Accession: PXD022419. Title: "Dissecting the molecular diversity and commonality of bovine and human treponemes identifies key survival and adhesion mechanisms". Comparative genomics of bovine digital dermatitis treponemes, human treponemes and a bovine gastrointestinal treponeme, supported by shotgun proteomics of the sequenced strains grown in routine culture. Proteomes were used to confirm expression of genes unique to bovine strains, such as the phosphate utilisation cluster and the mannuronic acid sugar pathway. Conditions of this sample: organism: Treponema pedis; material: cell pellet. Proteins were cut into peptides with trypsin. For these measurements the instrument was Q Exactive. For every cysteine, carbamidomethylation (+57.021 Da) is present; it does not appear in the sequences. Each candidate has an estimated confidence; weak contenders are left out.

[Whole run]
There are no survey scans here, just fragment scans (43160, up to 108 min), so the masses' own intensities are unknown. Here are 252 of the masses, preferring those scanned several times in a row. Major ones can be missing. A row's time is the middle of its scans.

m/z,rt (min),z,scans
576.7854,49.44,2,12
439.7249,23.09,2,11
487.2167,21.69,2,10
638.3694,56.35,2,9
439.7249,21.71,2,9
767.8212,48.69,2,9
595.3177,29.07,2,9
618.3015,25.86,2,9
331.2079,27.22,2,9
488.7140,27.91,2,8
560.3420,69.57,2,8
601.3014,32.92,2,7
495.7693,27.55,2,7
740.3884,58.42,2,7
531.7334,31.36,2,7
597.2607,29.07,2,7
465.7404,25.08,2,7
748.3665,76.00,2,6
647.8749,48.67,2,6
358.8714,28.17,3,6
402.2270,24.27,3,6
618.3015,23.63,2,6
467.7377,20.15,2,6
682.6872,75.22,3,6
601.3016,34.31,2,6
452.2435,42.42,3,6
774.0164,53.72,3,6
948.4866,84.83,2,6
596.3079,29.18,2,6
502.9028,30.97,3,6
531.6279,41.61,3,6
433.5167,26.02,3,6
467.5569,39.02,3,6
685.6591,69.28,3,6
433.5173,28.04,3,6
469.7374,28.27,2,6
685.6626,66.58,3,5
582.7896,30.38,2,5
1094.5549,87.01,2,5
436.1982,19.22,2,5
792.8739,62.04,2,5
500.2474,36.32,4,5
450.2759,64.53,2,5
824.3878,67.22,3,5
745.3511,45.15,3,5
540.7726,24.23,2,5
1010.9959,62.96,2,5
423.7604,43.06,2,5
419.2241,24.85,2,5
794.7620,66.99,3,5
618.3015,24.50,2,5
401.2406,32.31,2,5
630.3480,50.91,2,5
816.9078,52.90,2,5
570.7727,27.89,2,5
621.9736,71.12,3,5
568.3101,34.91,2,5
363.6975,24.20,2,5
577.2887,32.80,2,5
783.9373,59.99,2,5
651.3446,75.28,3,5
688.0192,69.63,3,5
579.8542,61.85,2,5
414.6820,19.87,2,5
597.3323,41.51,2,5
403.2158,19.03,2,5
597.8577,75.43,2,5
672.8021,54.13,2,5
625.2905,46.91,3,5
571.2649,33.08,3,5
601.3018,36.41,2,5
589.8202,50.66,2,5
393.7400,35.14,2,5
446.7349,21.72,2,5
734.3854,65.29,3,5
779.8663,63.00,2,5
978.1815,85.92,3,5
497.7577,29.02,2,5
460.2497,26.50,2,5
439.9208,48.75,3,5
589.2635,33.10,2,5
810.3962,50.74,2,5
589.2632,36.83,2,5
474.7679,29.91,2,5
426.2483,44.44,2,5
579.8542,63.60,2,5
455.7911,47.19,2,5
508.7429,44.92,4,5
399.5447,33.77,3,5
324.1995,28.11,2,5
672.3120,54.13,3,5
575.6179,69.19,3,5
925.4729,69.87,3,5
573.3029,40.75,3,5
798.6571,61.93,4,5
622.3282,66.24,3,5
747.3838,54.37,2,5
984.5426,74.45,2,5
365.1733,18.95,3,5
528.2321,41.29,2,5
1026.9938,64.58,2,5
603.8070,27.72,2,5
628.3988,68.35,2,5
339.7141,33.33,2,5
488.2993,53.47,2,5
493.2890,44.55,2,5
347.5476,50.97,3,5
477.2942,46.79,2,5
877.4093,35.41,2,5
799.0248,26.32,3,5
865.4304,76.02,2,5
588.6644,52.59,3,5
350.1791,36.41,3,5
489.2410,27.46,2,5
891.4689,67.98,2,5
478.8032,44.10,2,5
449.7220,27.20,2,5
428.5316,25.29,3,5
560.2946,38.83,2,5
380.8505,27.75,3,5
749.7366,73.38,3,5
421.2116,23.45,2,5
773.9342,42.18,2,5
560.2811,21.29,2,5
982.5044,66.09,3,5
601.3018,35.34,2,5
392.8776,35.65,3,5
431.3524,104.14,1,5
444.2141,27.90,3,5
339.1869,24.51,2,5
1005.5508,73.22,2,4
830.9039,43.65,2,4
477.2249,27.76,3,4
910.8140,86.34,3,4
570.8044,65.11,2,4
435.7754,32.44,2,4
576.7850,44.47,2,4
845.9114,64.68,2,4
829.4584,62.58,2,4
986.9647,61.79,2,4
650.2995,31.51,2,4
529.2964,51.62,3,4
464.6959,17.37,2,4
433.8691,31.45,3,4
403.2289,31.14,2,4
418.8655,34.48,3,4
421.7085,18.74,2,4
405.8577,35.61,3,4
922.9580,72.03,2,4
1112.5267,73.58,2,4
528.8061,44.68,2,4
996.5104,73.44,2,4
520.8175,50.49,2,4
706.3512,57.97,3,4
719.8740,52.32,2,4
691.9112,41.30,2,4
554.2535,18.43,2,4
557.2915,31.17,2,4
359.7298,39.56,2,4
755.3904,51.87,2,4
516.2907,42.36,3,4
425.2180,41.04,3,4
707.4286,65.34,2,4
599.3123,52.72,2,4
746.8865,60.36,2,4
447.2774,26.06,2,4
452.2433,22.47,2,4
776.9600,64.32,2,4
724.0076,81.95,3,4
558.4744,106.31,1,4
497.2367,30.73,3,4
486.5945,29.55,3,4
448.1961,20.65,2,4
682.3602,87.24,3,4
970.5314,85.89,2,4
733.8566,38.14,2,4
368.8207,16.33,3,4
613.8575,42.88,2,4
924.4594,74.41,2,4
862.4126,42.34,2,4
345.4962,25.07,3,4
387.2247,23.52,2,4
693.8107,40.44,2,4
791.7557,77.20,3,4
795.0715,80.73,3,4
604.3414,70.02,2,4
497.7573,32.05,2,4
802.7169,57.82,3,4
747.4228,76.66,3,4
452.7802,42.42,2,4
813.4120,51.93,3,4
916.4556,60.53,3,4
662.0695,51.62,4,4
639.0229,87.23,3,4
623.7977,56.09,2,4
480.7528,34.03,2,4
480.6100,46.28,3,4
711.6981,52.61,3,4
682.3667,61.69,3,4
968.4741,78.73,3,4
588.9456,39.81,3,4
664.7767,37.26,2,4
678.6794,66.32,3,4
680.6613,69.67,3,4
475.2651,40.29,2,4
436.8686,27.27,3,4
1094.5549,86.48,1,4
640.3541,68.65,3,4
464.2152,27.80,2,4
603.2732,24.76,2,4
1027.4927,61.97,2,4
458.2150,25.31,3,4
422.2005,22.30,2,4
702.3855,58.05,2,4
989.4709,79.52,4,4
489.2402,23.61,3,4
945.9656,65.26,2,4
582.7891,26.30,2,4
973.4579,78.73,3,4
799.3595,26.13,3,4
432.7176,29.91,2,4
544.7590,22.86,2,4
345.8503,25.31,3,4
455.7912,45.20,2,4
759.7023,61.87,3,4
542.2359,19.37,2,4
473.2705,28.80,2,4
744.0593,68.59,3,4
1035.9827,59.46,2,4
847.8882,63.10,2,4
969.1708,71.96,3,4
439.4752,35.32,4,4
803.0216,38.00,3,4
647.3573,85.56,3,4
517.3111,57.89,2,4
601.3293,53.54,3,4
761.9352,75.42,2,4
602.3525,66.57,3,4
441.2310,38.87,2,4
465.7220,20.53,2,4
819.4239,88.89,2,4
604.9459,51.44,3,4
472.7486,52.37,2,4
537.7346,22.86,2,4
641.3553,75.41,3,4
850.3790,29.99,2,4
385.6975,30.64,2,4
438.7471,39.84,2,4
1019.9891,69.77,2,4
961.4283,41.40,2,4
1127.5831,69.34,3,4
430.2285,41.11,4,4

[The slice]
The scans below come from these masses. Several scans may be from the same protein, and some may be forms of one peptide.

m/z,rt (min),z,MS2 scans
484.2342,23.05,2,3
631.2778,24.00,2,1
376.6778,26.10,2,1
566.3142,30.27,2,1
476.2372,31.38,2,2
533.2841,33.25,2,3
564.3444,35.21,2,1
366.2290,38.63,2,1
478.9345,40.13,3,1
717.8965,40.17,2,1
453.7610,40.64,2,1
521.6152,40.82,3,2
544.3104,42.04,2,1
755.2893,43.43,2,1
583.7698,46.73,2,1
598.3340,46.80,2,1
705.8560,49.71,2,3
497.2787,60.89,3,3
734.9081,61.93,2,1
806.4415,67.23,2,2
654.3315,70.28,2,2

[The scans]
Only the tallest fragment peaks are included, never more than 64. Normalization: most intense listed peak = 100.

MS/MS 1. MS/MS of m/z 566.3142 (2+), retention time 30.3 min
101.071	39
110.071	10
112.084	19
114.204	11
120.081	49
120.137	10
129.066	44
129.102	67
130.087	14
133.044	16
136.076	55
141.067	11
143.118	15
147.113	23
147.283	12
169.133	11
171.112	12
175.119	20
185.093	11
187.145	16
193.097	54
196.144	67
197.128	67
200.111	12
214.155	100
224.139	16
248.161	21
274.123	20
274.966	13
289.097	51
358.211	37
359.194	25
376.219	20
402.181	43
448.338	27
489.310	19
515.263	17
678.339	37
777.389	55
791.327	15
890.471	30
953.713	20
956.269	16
Fragment assignments:
147.11: y1+ +K
248.16: y2+ +T
376.22: y3+ +Q
489.31: y4+ +I
777.39: y6+ +CQ
890.47: y7+ +I
515.26: b4+
129.10: y1-H2O+
130.09: y1-NH3+
358.21: y3-H2O+
359.19: y3-NH3+
224.14: b2-H2O+
101.07: a1+
214.16: a2+
402.18: int ICQ
133.04: immonium C(cam)
Assignment: QIICQIQTK
Reliability: 0.99
From: Uncharacterized protein (TPE_1672, S6A8N8, Treponema pedis)

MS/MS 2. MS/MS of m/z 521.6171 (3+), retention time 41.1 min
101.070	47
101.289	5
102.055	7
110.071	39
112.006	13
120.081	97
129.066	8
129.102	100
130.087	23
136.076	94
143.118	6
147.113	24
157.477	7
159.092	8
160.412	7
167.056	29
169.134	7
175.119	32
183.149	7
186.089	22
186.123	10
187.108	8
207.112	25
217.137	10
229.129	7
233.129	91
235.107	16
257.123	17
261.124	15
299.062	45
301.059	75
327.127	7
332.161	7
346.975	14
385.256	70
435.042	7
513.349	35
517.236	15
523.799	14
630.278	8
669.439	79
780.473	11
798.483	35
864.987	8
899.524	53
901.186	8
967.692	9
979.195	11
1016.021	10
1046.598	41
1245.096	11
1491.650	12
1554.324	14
Fragment assignments:
175.12: y1+ +R
385.26: y3+ +PL
513.35: y4+ +K
669.44: y6+ +GV
798.48: y7+ +E
899.52: y8+ +T
1046.60: y9+ +F
523.80: y9++
261.12: b2+ +PY
332.16: b3+ +A
517.24: b5+ +GQ
780.47: y7-H2O+
233.13: a2+
129.07: int AG
186.09: int GQ
207.11: int YA-CO
235.11: int YA
257.12: int AGQ
101.07: immonium Q
102.06: immonium E
120.08: immonium F
136.08: immonium Y
Assignment: PYAGQFTEGVKPLR
Reliability: 0.99
From: Large ribosomal subunit protein uL3 (rplC, S5ZXC4, Treponema pedis)

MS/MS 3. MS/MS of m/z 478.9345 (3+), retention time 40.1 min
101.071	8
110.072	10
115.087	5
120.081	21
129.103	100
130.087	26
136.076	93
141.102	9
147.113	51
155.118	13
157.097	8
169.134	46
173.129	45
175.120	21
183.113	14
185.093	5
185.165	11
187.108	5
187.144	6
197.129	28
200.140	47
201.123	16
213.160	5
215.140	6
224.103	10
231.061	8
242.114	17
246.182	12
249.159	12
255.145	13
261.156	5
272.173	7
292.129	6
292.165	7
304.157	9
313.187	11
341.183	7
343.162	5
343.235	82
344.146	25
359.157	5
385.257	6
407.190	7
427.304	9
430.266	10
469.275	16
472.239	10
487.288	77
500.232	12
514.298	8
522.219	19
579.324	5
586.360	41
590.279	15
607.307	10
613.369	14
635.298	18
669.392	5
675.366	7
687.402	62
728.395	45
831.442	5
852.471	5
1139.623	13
Fragment assignments:
147.11: y1+ +K
246.18: y2+ +V
343.24: y3+ +P
430.27: y4+ +S
487.29: y5+ +G
586.36: y6+ +V
687.40: y7+ +T
292.17: b2+ +YK
407.19: b3+ +D
522.22: b4+ +D
635.30: b5+ +L
129.10: y1-H2O+
130.09: y1-NH3+
469.28: y5-H2O+
669.39: y7-H2O+
607.31: a5+
157.10: int VG
169.13: int PV-CO
173.13: int TV-CO
183.11: int TV-H2O
185.09: int SP
187.14: int LT-CO
197.13: int PV
201.12: int TV
215.14: int LT
224.10: int GSP-H2O
231.06: int DD
242.11: int GSP
341.18: int VGSP
344.15: int DDL
359.16: int KDD
472.24: int KDDL
136.08: immonium Y
Assignment: YKDDLLTVGSPVK
Reliability: 0.99
From: HTH OST-type domain-containing protein (TPE_2335, S6A919, Treponema pedis)

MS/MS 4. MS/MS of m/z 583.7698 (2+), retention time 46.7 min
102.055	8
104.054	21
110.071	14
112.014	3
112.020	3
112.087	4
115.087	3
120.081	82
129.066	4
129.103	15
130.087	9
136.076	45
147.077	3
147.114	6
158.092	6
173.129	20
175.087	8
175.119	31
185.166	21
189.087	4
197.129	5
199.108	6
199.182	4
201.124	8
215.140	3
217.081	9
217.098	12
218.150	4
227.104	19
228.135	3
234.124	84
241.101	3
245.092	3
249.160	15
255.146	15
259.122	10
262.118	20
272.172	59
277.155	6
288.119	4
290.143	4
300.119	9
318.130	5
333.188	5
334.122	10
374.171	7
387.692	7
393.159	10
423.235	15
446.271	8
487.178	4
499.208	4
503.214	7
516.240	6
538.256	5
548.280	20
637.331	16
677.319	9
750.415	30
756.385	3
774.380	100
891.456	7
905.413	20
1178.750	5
Fragment assignments:
175.12: y1+ +R
272.17: y2+ +P
548.28: y4+ +FE
677.32: y5+ +E
774.38: y6+ +P
387.69: y6++
905.41: y7+ +M
262.12: b2+ +NF
393.16: b3+ +M
158.09: y1-NH3+
255.15: y2-NH3+
245.09: b2-NH3+
234.12: a2+
199.11: int PE-CO
227.10: int PE
374.17: int PEF
503.21: int PEFE
102.06: immonium E
104.05: immonium M
112.09: immonium R-NH3
120.08: immonium F
Assignment: NFMPEFEPR
Reliability: 0.99
From: HTH OST-type domain-containing protein (TPE_2335, S6A919, Treponema pedis)
Probably mixed in: TDTVIVDFTR (2+, m/z 583.81): b2+ 217.08, b3+ 318.13, y3+ 423.24, y5+ 637.33, y6+ 750.42

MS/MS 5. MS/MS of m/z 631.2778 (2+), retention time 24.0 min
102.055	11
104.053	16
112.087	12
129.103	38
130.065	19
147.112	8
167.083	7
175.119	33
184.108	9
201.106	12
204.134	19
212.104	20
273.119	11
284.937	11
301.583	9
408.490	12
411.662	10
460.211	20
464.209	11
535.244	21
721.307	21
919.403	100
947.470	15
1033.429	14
Fragment assignments:
175.12: y1+ +R
464.21: y4+ +SSD
535.24: y5+ +A
721.31: y7+ +GE
919.40: y9+ +PT
460.21: y9++
273.12: y2-NH3+
201.11: a2+
184.11: int PN-CO
212.10: int PN
102.06: immonium E
104.05: immonium M
112.09: immonium R-NH3
Assignment: MPNPTGEASSDR
Reliability: 0.90
From: HTH OST-type domain-containing protein (TPE_2335, S6A919, Treponema pedis)

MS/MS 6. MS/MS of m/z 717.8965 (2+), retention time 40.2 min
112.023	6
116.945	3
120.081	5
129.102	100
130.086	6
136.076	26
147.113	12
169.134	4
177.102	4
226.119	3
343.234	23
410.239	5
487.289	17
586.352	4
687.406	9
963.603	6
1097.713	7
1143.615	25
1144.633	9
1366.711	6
The same neutral mass as scan 3, at another charge and at about the same time. Recurring here: scan 3's y1+, y3+, y5+, y6+ and y7+.
Fragment assignments:
147.11: y1+ +K
343.23: y3+ +PV
487.29: y5+ +GS
586.35: y6+ +V
687.41: y7+ +T
1143.62: y11+
129.10: y1-H2O+
130.09: y1-NH3+
136.08: immonium Y
Assignment: YKDDLLTVGSPVK
Reliability: 0.99
From: HTH OST-type domain-containing protein (TPE_2335, S6A919, Treponema pedis)

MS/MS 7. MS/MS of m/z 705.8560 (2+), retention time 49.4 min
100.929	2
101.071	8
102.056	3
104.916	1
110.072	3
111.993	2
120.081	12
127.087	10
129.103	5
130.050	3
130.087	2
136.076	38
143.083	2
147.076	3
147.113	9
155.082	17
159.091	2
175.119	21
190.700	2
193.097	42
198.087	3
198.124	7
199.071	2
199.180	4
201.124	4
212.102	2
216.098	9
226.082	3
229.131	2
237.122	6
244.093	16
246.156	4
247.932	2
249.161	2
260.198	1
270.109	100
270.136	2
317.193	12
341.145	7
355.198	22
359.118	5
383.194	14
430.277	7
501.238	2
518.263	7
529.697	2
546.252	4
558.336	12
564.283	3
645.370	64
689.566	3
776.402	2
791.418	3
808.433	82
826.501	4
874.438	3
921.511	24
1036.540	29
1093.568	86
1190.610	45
Fragment assignments:
175.12: y1+ +R
246.16: y2+ +A
317.19: y3+ +A
430.28: y4+ +L
558.34: y5+ +Q
645.37: y6+ +S
808.43: y7+ +Y
921.51: y8+ +L
1036.54: y9+ +D
1093.57: y10+ +G
1190.61: y11+ +P
229.13: y2-NH3+
193.10: a2+
127.09: int PG-CO
143.08: int AA
155.08: int PG
198.09: int SQ-H2O
216.10: int SQ
270.11: int PGD
383.19: int PGDL
546.25: int PGDLY
101.07: immonium Q
136.08: immonium Y
Assignment: GYPGDLYSQLAAR
Reliability: 0.99
From: V-type ATP synthase beta chain (atpB, A0A0B7GT84, Treponema phagedenis)

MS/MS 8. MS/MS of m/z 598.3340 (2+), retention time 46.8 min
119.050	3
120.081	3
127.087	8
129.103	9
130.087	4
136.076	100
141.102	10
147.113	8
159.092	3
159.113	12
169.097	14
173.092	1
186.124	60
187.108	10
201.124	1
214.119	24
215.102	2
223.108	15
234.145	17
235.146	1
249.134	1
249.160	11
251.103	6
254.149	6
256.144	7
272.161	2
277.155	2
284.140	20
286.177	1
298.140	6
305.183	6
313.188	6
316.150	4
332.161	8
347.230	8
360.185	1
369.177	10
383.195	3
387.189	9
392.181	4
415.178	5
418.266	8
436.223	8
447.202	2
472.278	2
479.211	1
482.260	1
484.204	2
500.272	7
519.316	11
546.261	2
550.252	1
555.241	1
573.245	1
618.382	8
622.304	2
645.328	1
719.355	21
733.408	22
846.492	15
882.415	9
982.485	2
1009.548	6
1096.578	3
Fragment assignments:
147.11: y1+ +K
234.15: y2+ +S
347.23: y3+ +I
418.27: y4+ +A
519.32: y5+ +T
618.38: y6+ +V
733.41: y7+ +D
846.49: y8+ +L
1009.55: y9+ +Y
1096.58: y10+ +S
187.11: b2+ +VS
129.10: y1-H2O+
130.09: y1-NH3+
169.10: b2-H2O+
332.16: b3-H2O+
159.11: a2+
173.09: int TA
201.12: int VT
215.10: int DV
223.11: int SY-CO
249.16: int YL-CO
251.10: int SY
254.15: int VTA-H2O
272.16: int VTA
277.16: int YL
286.18: int TAI
298.14: int DVT-H2O
316.15: int DVT
387.19: int DVTA
392.18: int YLD
479.21: int SYLD
136.08: immonium Y
Assignment: VSYLDVTAISK
Reliability: 0.99
From: Large ribosomal subunit protein uL3 (rplC, S5ZXC4, Treponema pedis)
Probably mixed in: NVVYPWMSAK (2+, m/z 597.80): b2+ 214.12, y3+ 305.18, b3+ 313.19, y4+ 436.22, y5+ 622.30, y6+ 719.36, y7+ 882.42

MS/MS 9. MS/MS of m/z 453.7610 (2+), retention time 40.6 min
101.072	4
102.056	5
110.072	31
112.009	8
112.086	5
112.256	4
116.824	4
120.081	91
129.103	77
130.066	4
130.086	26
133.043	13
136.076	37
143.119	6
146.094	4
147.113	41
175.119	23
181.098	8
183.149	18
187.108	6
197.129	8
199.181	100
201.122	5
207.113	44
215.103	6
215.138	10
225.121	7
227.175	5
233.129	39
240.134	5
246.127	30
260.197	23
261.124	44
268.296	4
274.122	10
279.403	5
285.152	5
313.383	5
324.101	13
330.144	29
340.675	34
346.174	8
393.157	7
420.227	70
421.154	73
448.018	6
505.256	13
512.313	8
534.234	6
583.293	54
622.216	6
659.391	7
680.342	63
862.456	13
Fragment assignments:
147.11: y1+ +K
260.20: y2+ +L
420.23: y3+ +C
583.29: y4+ +Y
680.34: y5+ +P
340.68: y5++
227.18: b2+ +LL
129.10: y1-H2O+
130.09: y1-NH3+
199.18: a2+
421.15: int PYC
534.23: int LPYC
133.04: immonium C(cam)
136.08: immonium Y
Assignment: LLPYCLK
Reliability: 0.90
From: Ribulose-phosphate 3-epimerase (rpe, S5ZZF0, Treponema pedis)

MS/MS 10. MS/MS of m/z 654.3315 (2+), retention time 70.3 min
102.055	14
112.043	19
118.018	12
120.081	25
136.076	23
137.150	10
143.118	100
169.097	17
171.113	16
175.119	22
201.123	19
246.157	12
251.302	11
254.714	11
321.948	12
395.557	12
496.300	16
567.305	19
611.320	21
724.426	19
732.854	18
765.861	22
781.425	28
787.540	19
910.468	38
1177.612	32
Fragment assignments: nothing assigned
Assignment: none found

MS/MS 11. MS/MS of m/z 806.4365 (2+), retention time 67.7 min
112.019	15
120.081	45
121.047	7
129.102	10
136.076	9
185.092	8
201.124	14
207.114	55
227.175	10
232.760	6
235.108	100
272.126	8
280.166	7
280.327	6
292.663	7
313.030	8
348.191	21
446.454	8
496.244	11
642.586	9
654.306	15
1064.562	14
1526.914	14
Fragment assignments:
496.24: y4+
654.31: y6+ +SA
1064.56: y10+
235.11: b2+ +SF
348.19: b3+ +I
129.10: y1-H2O+
207.11: a2+
185.09: int SP
201.12: int LS
227.18: int IL
272.13: int SPS
120.08: immonium F
Assignment: SFILSPSLLSADFSK
Reliability: 0.90
From: Ribulose-phosphate 3-epimerase (rpe, S5ZZF0, Treponema pedis)

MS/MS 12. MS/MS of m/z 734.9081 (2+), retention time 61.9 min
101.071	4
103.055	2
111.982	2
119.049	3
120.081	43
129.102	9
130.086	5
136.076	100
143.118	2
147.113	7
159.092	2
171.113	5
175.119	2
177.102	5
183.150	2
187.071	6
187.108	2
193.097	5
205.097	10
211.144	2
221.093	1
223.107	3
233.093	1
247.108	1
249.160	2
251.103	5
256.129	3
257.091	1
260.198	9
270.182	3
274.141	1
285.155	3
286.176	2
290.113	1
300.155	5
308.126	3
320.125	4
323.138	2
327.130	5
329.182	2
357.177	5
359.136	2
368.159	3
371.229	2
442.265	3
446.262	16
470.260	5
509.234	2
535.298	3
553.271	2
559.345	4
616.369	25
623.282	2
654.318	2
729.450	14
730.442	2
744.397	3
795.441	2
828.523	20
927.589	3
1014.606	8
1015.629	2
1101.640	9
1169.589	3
Fragment assignments:
147.11: y1+ +K
260.20: y2+ +L
446.26: y4+ +GE
559.35: y5+ +L
616.37: y6+ +G
729.45: y7+ +L
828.52: y8+ +V
927.59: y9+ +V
1014.61: y10+ +S
1101.64: y11+ +S
205.10: b2+ +FG
368.16: b3+ +Y
129.10: y1-H2O+
130.09: y1-NH3+
371.23: y3-H2O+
623.28: b6-H2O+
177.10: a2+
143.12: int LG-CO
171.11: int LG
187.07: int GE
187.11: int SV
193.10: int GY-CO
221.09: int GY
223.11: int YS-CO
233.09: int YS-H2O
251.10: int YS
256.13: int SSV-H2O
270.18: int VLG
274.14: int SSV
286.18: int SVV
290.11: int GYS-H2O
300.16: int LGE
308.13: int GYS
357.18: int GLGE
120.08: immonium F
136.08: immonium Y
Assignment: FGYSSVVLGLGELK
Reliability: 0.99
From: Large ribosomal subunit protein uL3 (rplC, S5ZXC4, Treponema pedis)

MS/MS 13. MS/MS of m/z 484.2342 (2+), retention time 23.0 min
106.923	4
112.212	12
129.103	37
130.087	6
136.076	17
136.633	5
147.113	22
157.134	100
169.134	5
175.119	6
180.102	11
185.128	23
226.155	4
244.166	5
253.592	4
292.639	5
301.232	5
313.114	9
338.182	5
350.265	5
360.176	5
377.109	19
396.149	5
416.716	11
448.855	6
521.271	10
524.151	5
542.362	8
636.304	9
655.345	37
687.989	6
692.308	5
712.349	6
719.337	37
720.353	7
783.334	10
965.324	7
Fragment assignments:
147.11: y1+ +K
521.27: y4+ +NM[+15.9949]I
636.30: y5+ +D
783.33: y6+ +M[+15.9949]
185.13: b2+ +AL
129.10: y1-H2O+
130.09: y1-NH3+
719.34: y6-CH4SO+
157.13: a2+
377.11: int M[+15.9949]DN
524.15: int M[+15.9949]DNM[+15.9949]
Assignment: ALM[+15.9949]DNM[+15.9949]IK
Reliability: 0.99
From: V-type ATP synthase beta chain (atpB, A0A0B7GT84, Treponema phagedenis)

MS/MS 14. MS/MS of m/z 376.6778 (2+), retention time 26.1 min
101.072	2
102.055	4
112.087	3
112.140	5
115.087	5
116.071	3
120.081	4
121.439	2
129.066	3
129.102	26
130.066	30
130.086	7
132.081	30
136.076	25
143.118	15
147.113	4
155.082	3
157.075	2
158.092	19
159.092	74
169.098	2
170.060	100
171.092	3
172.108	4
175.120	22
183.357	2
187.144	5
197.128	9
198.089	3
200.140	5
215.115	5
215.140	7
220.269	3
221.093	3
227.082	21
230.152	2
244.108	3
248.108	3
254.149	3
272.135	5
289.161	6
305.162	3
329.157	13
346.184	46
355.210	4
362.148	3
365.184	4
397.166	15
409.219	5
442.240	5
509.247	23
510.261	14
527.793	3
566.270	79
Fragment assignments:
175.12: y1+ +R
289.16: y3+ +GG
346.18: y4+ +G
509.25: y5+ +Y
566.27: y6+ +G
244.11: b2+ +WG
158.09: y1-NH3+
215.12: y2-NH3+
272.14: y3-NH3+
329.16: y4-NH3+
221.09: int GY
112.09: immonium R-NH3
136.08: immonium Y
159.09: immonium W
Assignment: WGYGGGR
Reliability: 0.99
From: Large ribosomal subunit protein uL3 (rplC, S5ZXC4, Treponema pedis)

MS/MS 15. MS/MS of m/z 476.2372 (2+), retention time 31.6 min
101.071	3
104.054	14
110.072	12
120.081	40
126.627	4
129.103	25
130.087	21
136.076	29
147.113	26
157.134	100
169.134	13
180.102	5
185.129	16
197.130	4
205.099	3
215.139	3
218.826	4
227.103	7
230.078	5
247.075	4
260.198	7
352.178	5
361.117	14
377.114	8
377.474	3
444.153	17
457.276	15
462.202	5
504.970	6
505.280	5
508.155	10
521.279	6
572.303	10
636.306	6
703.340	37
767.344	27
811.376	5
Compared with scan 13, the neutral mass is about 15.99 Da lighter. The peaks in common include that scan's b2+, y1+, y4+ and y5+. Shifted by that mass: scan 13's y6+ to 767.34.
Fragment assignments:
147.11: y1+ +K
260.20: y2+ +I
521.28: y4+ +NM[+15.9949]
636.31: y5+ +D
767.34: y6+ +M
185.13: b2+ +AL
129.10: y1-H2O+
130.09: y1-NH3+
457.28: y4-CH4SO+
572.30: y5-CH4SO+
157.13: a2+
230.08: int DN
247.08: int MD
361.12: int MDN
377.11: int DNM[+15.9949]
508.16: int MDNM[+15.9949]
104.05: immonium M
Assignment: ALMDNM[+15.9949]IK
Reliability: 0.95
From: V-type ATP synthase beta chain (atpB, A0A0B7GT84, Treponema phagedenis)

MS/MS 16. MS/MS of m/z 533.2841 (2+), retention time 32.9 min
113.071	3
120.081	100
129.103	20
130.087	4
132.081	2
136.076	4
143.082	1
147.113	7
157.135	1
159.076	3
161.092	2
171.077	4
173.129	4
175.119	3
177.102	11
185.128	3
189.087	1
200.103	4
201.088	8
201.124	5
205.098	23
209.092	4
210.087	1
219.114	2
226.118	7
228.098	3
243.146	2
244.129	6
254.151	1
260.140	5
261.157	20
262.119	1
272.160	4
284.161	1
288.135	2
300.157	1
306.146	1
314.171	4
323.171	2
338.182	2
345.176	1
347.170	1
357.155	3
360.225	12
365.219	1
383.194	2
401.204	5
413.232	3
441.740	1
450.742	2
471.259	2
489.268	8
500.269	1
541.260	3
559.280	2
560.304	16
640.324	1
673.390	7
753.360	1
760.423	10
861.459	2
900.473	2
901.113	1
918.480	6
Fragment assignments:
147.11: y1+ +K
261.16: y2+ +N
360.23: y3+ +V
489.27: y4+ +E
560.30: y5+ +A
673.39: y6+ +L
760.42: y7+ +S
205.10: b2+ +FG
306.15: b3+ +T
129.10: y1-H2O+
130.09: y1-NH3+
243.15: y2-H2O+
244.13: y2-NH3+
471.26: y4-H2O+
900.47: y9-H2O+
450.74: y9-H2O++
288.14: b3-H2O+
177.10: a2+
157.14: int LA-CO
159.08: int GT
161.09: int TS-CO
171.08: int TS-H2O
173.13: int SL-CO
185.13: int LA
189.09: int TS
201.09: int AE
201.12: int SL
254.15: int SLA-H2O
272.16: int SLA
300.16: int AEV
314.17: int LAE
401.20: int SLAE
120.08: immonium F
Assignment: FGTSLAEVNK
Reliability: 0.99
From: V-type ATP synthase beta chain (atpB, A0A0B7GT84, Treponema phagedenis)

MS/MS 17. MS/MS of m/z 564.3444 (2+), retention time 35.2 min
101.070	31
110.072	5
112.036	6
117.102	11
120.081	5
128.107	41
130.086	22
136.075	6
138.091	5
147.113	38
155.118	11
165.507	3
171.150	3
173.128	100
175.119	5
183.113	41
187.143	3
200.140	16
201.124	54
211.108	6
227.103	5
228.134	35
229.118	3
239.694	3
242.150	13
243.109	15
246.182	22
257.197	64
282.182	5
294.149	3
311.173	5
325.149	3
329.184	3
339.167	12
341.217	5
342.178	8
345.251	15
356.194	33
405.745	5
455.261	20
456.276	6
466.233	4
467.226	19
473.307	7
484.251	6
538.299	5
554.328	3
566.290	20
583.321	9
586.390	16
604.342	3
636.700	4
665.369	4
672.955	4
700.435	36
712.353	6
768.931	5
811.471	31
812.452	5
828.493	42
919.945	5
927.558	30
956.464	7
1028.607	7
Fragment assignments:
147.11: y1+ +K
246.18: y2+ +V
345.25: y3+ +V
473.31: y4+ +Q
586.39: y5+ +L
700.44: y6+ +N
828.49: y7+ +Q
927.56: y8+ +V
1028.61: y9+ +T
201.12: b2+ +VT
130.09: y1-NH3+
456.28: y4-NH3+
811.47: y7-NH3+
183.11: b2-H2O+
282.18: b3-H2O+
173.13: a2+
200.14: int VQ-CO
228.13: int VQ
242.15: int LQ
243.11: int QN
311.17: int TVQ-H2O
329.18: int TVQ
341.22: int LQV
342.18: int VQN
356.19: int QNL
455.26: int VQNL
484.25: int QNLQ
101.07: immonium Q
Assignment: VTVQNLQVVK
Reliability: 0.99
From: Large ribosomal subunit protein uL3 (rplC, S5ZXC4, Treponema pedis)

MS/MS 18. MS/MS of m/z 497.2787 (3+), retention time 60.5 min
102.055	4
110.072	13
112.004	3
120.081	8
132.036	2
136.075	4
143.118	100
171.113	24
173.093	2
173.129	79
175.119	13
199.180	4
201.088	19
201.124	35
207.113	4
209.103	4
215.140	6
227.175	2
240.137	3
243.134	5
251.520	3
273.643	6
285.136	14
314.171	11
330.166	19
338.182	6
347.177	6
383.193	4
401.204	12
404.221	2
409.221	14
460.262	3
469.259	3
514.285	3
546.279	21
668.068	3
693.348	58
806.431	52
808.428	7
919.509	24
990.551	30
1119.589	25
Fragment assignments:
175.12: y1+ +R
338.18: y2+ +Y
409.22: y3+ +A
546.28: y4+ +H
273.64: y4++
693.35: y5+ +F
347.18: y5++
806.43: y6+ +I
919.51: y7+ +L
460.26: y7++
990.55: y8+ +A
1119.59: y9+ +E
171.11: b2+ +AV
240.14: b3-H2O+
143.12: a2+
173.09: int EA-CO
173.13: int SL-CO
199.18: int LI-CO
201.09: int EA
201.12: int SL
209.10: int HA
215.14: int LE-CO
227.18: int LI
243.13: int LE
285.14: int FH
314.17: int LEA
330.17: int SLE
401.20: int SLEA
469.26: int IFHA
102.06: immonium E
110.07: immonium H
120.08: immonium F
136.08: immonium Y
Assignment: AVSLEALIFHAYR
Reliability: 0.99
From: HTH OST-type domain-containing protein (TPE_2335, S6A919, Treponema pedis)

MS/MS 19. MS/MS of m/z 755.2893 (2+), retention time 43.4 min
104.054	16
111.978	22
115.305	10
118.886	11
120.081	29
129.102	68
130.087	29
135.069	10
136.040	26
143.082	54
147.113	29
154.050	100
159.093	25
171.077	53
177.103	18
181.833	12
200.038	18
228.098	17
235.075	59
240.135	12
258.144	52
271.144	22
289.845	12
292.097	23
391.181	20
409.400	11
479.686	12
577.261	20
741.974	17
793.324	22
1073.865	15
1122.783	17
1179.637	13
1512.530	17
Fragment assignments:
147.11: y1+ +K
391.18: y3+ +DE
577.26: y4+ +W
793.32: y6+ +SE
235.08: b2+ +SM[+15.9949]
292.10: b3+ +G
129.10: y1-H2O+
130.09: y1-NH3+
258.14: y2-H2O+
171.08: b2-CH4SO+
228.10: b3-CH4SO+
104.05: immonium M
120.08: immonium F
159.09: immonium W
Assignment: SM[+15.9949]GFMM[+15.9949]SEWDEK
Reliability: 0.60
Other candidates: SM[+15.9949]GFM[+15.9949]MSEWDEK (confidence 0.40)
From: V-type ATP synthase beta chain (atpB, A0A0B7GT84, Treponema phagedenis)

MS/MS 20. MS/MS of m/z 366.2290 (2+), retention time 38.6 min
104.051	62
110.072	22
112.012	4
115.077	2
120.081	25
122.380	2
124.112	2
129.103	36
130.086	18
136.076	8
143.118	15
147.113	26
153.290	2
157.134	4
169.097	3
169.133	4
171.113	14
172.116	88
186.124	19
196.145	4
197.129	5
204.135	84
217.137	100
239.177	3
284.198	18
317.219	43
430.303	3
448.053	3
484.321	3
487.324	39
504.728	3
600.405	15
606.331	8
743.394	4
Fragment assignments:
147.11: y1+ +K
204.14: y2+ +G
317.22: y3+ +I
430.30: y4+ +L
487.32: y5+ +G
600.41: y6+ +I
129.10: y1-H2O+
130.09: y1-NH3+
186.12: y2-H2O+
217.14: a2+
143.12: int IG-CO
171.11: int IG
284.20: int IGL
104.05: immonium M
Assignment: MIGLIGK
Reliability: 0.99
From: Large ribosomal subunit protein uL3 (rplC, S5ZXC4, Treponema pedis)

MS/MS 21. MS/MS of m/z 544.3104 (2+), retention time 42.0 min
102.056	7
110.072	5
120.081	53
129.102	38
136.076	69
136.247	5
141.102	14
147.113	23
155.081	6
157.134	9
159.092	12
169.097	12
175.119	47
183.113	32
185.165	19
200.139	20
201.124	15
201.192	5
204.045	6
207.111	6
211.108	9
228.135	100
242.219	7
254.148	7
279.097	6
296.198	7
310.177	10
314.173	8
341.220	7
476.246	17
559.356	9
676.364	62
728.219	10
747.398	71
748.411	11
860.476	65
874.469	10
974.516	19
Fragment assignments:
175.12: y1+ +R
476.25: y4+ +ATE
676.36: y6+ +SI
747.40: y7+ +A
860.48: y8+ +L
974.52: y9+ +N
228.14: b2+ +IN
341.22: b3+ +L
211.11: b2-NH3+
200.14: a2+
183.11: int SI-H2O
201.12: int SI
102.06: immonium E
Assignment: INLASIATER
Reliability: 0.99
From: ABC transporter ATP-binding protein/permease (TPE_1024, S5ZTQ4, Treponema pedis)

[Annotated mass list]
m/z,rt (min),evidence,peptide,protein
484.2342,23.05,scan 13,ALM[+15.9949]DNM[+15.9949]IK,atpB
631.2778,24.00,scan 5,MPNPTGEASSDR,HTH OST-type domain-containing protein (S6A919)
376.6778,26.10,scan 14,WGYGGGR,rplC
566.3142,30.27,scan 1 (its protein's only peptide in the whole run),QIICQIQTK,Uncharacterized protein (S6A8N8) (rests on one peptide)
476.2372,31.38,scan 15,ALMDNM[+15.9949]IK,atpB
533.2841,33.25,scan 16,FGTSLAEVNK,atpB
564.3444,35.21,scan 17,VTVQNLQVVK,rplC
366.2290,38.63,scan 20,MIGLIGK,rplC
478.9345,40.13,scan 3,YKDDLLTVGSPVK,HTH OST-type domain-containing protein (S6A919)
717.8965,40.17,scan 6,YKDDLLTVGSPVK,HTH OST-type domain-containing protein (S6A919)
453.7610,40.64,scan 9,LLPYCLK,rpe
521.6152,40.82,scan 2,PYAGQFTEGVKPLR,rplC
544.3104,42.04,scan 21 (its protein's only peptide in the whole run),INLASIATER,ABC transporter ATP-binding protein/permease (S5ZTQ4) (rests on one peptide)
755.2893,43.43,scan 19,SM[+15.9949]GFMM[+15.9949]SEWDEK (site uncertain),atpB
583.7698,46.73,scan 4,NFMPEFEPR,HTH OST-type domain-containing protein (S6A919)
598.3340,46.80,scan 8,VSYLDVTAISK,rplC
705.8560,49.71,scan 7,GYPGDLYSQLAAR,atpB
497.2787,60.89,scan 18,AVSLEALIFHAYR,HTH OST-type domain-containing protein (S6A919)
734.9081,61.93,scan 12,FGYSSVVLGLGELK,rplC
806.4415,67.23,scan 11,SFILSPSLLSADFSK,rpe
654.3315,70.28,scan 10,not assigned,-

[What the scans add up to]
- Scans 2, 8, 12, 14, 17 and 20: 6 peptides of Large ribosomal subunit protein uL3 (rplC, S5ZXC4, Treponema pedis). These scans cover residues 1-7, 43-56, 63-76, 102-112, 123-129 and 167-176 of its 208 residues.
- Scans 3, 4, 5, 6 and 18: 4 peptides of HTH OST-type domain-containing protein (TPE_2335, S6A919, Treponema pedis). These scans cover residues 156-168, 189-197, 273-285 and 291-302 of its 314 residues.
- Scans 7, 13, 15, 16 and 19: 4 peptides of V-type ATP synthase beta chain (atpB, A0A0B7GT84, Treponema phagedenis). These scans cover residues 35-44, 261-273, 345-352 and 365-376 of its 431 residues.
- Scans 9 and 11: 2 peptides of Ribulose-phosphate 3-epimerase (rpe, S5ZZF0, Treponema pedis). These scans cover residues 4-18 and 150-156 of its 209 residues.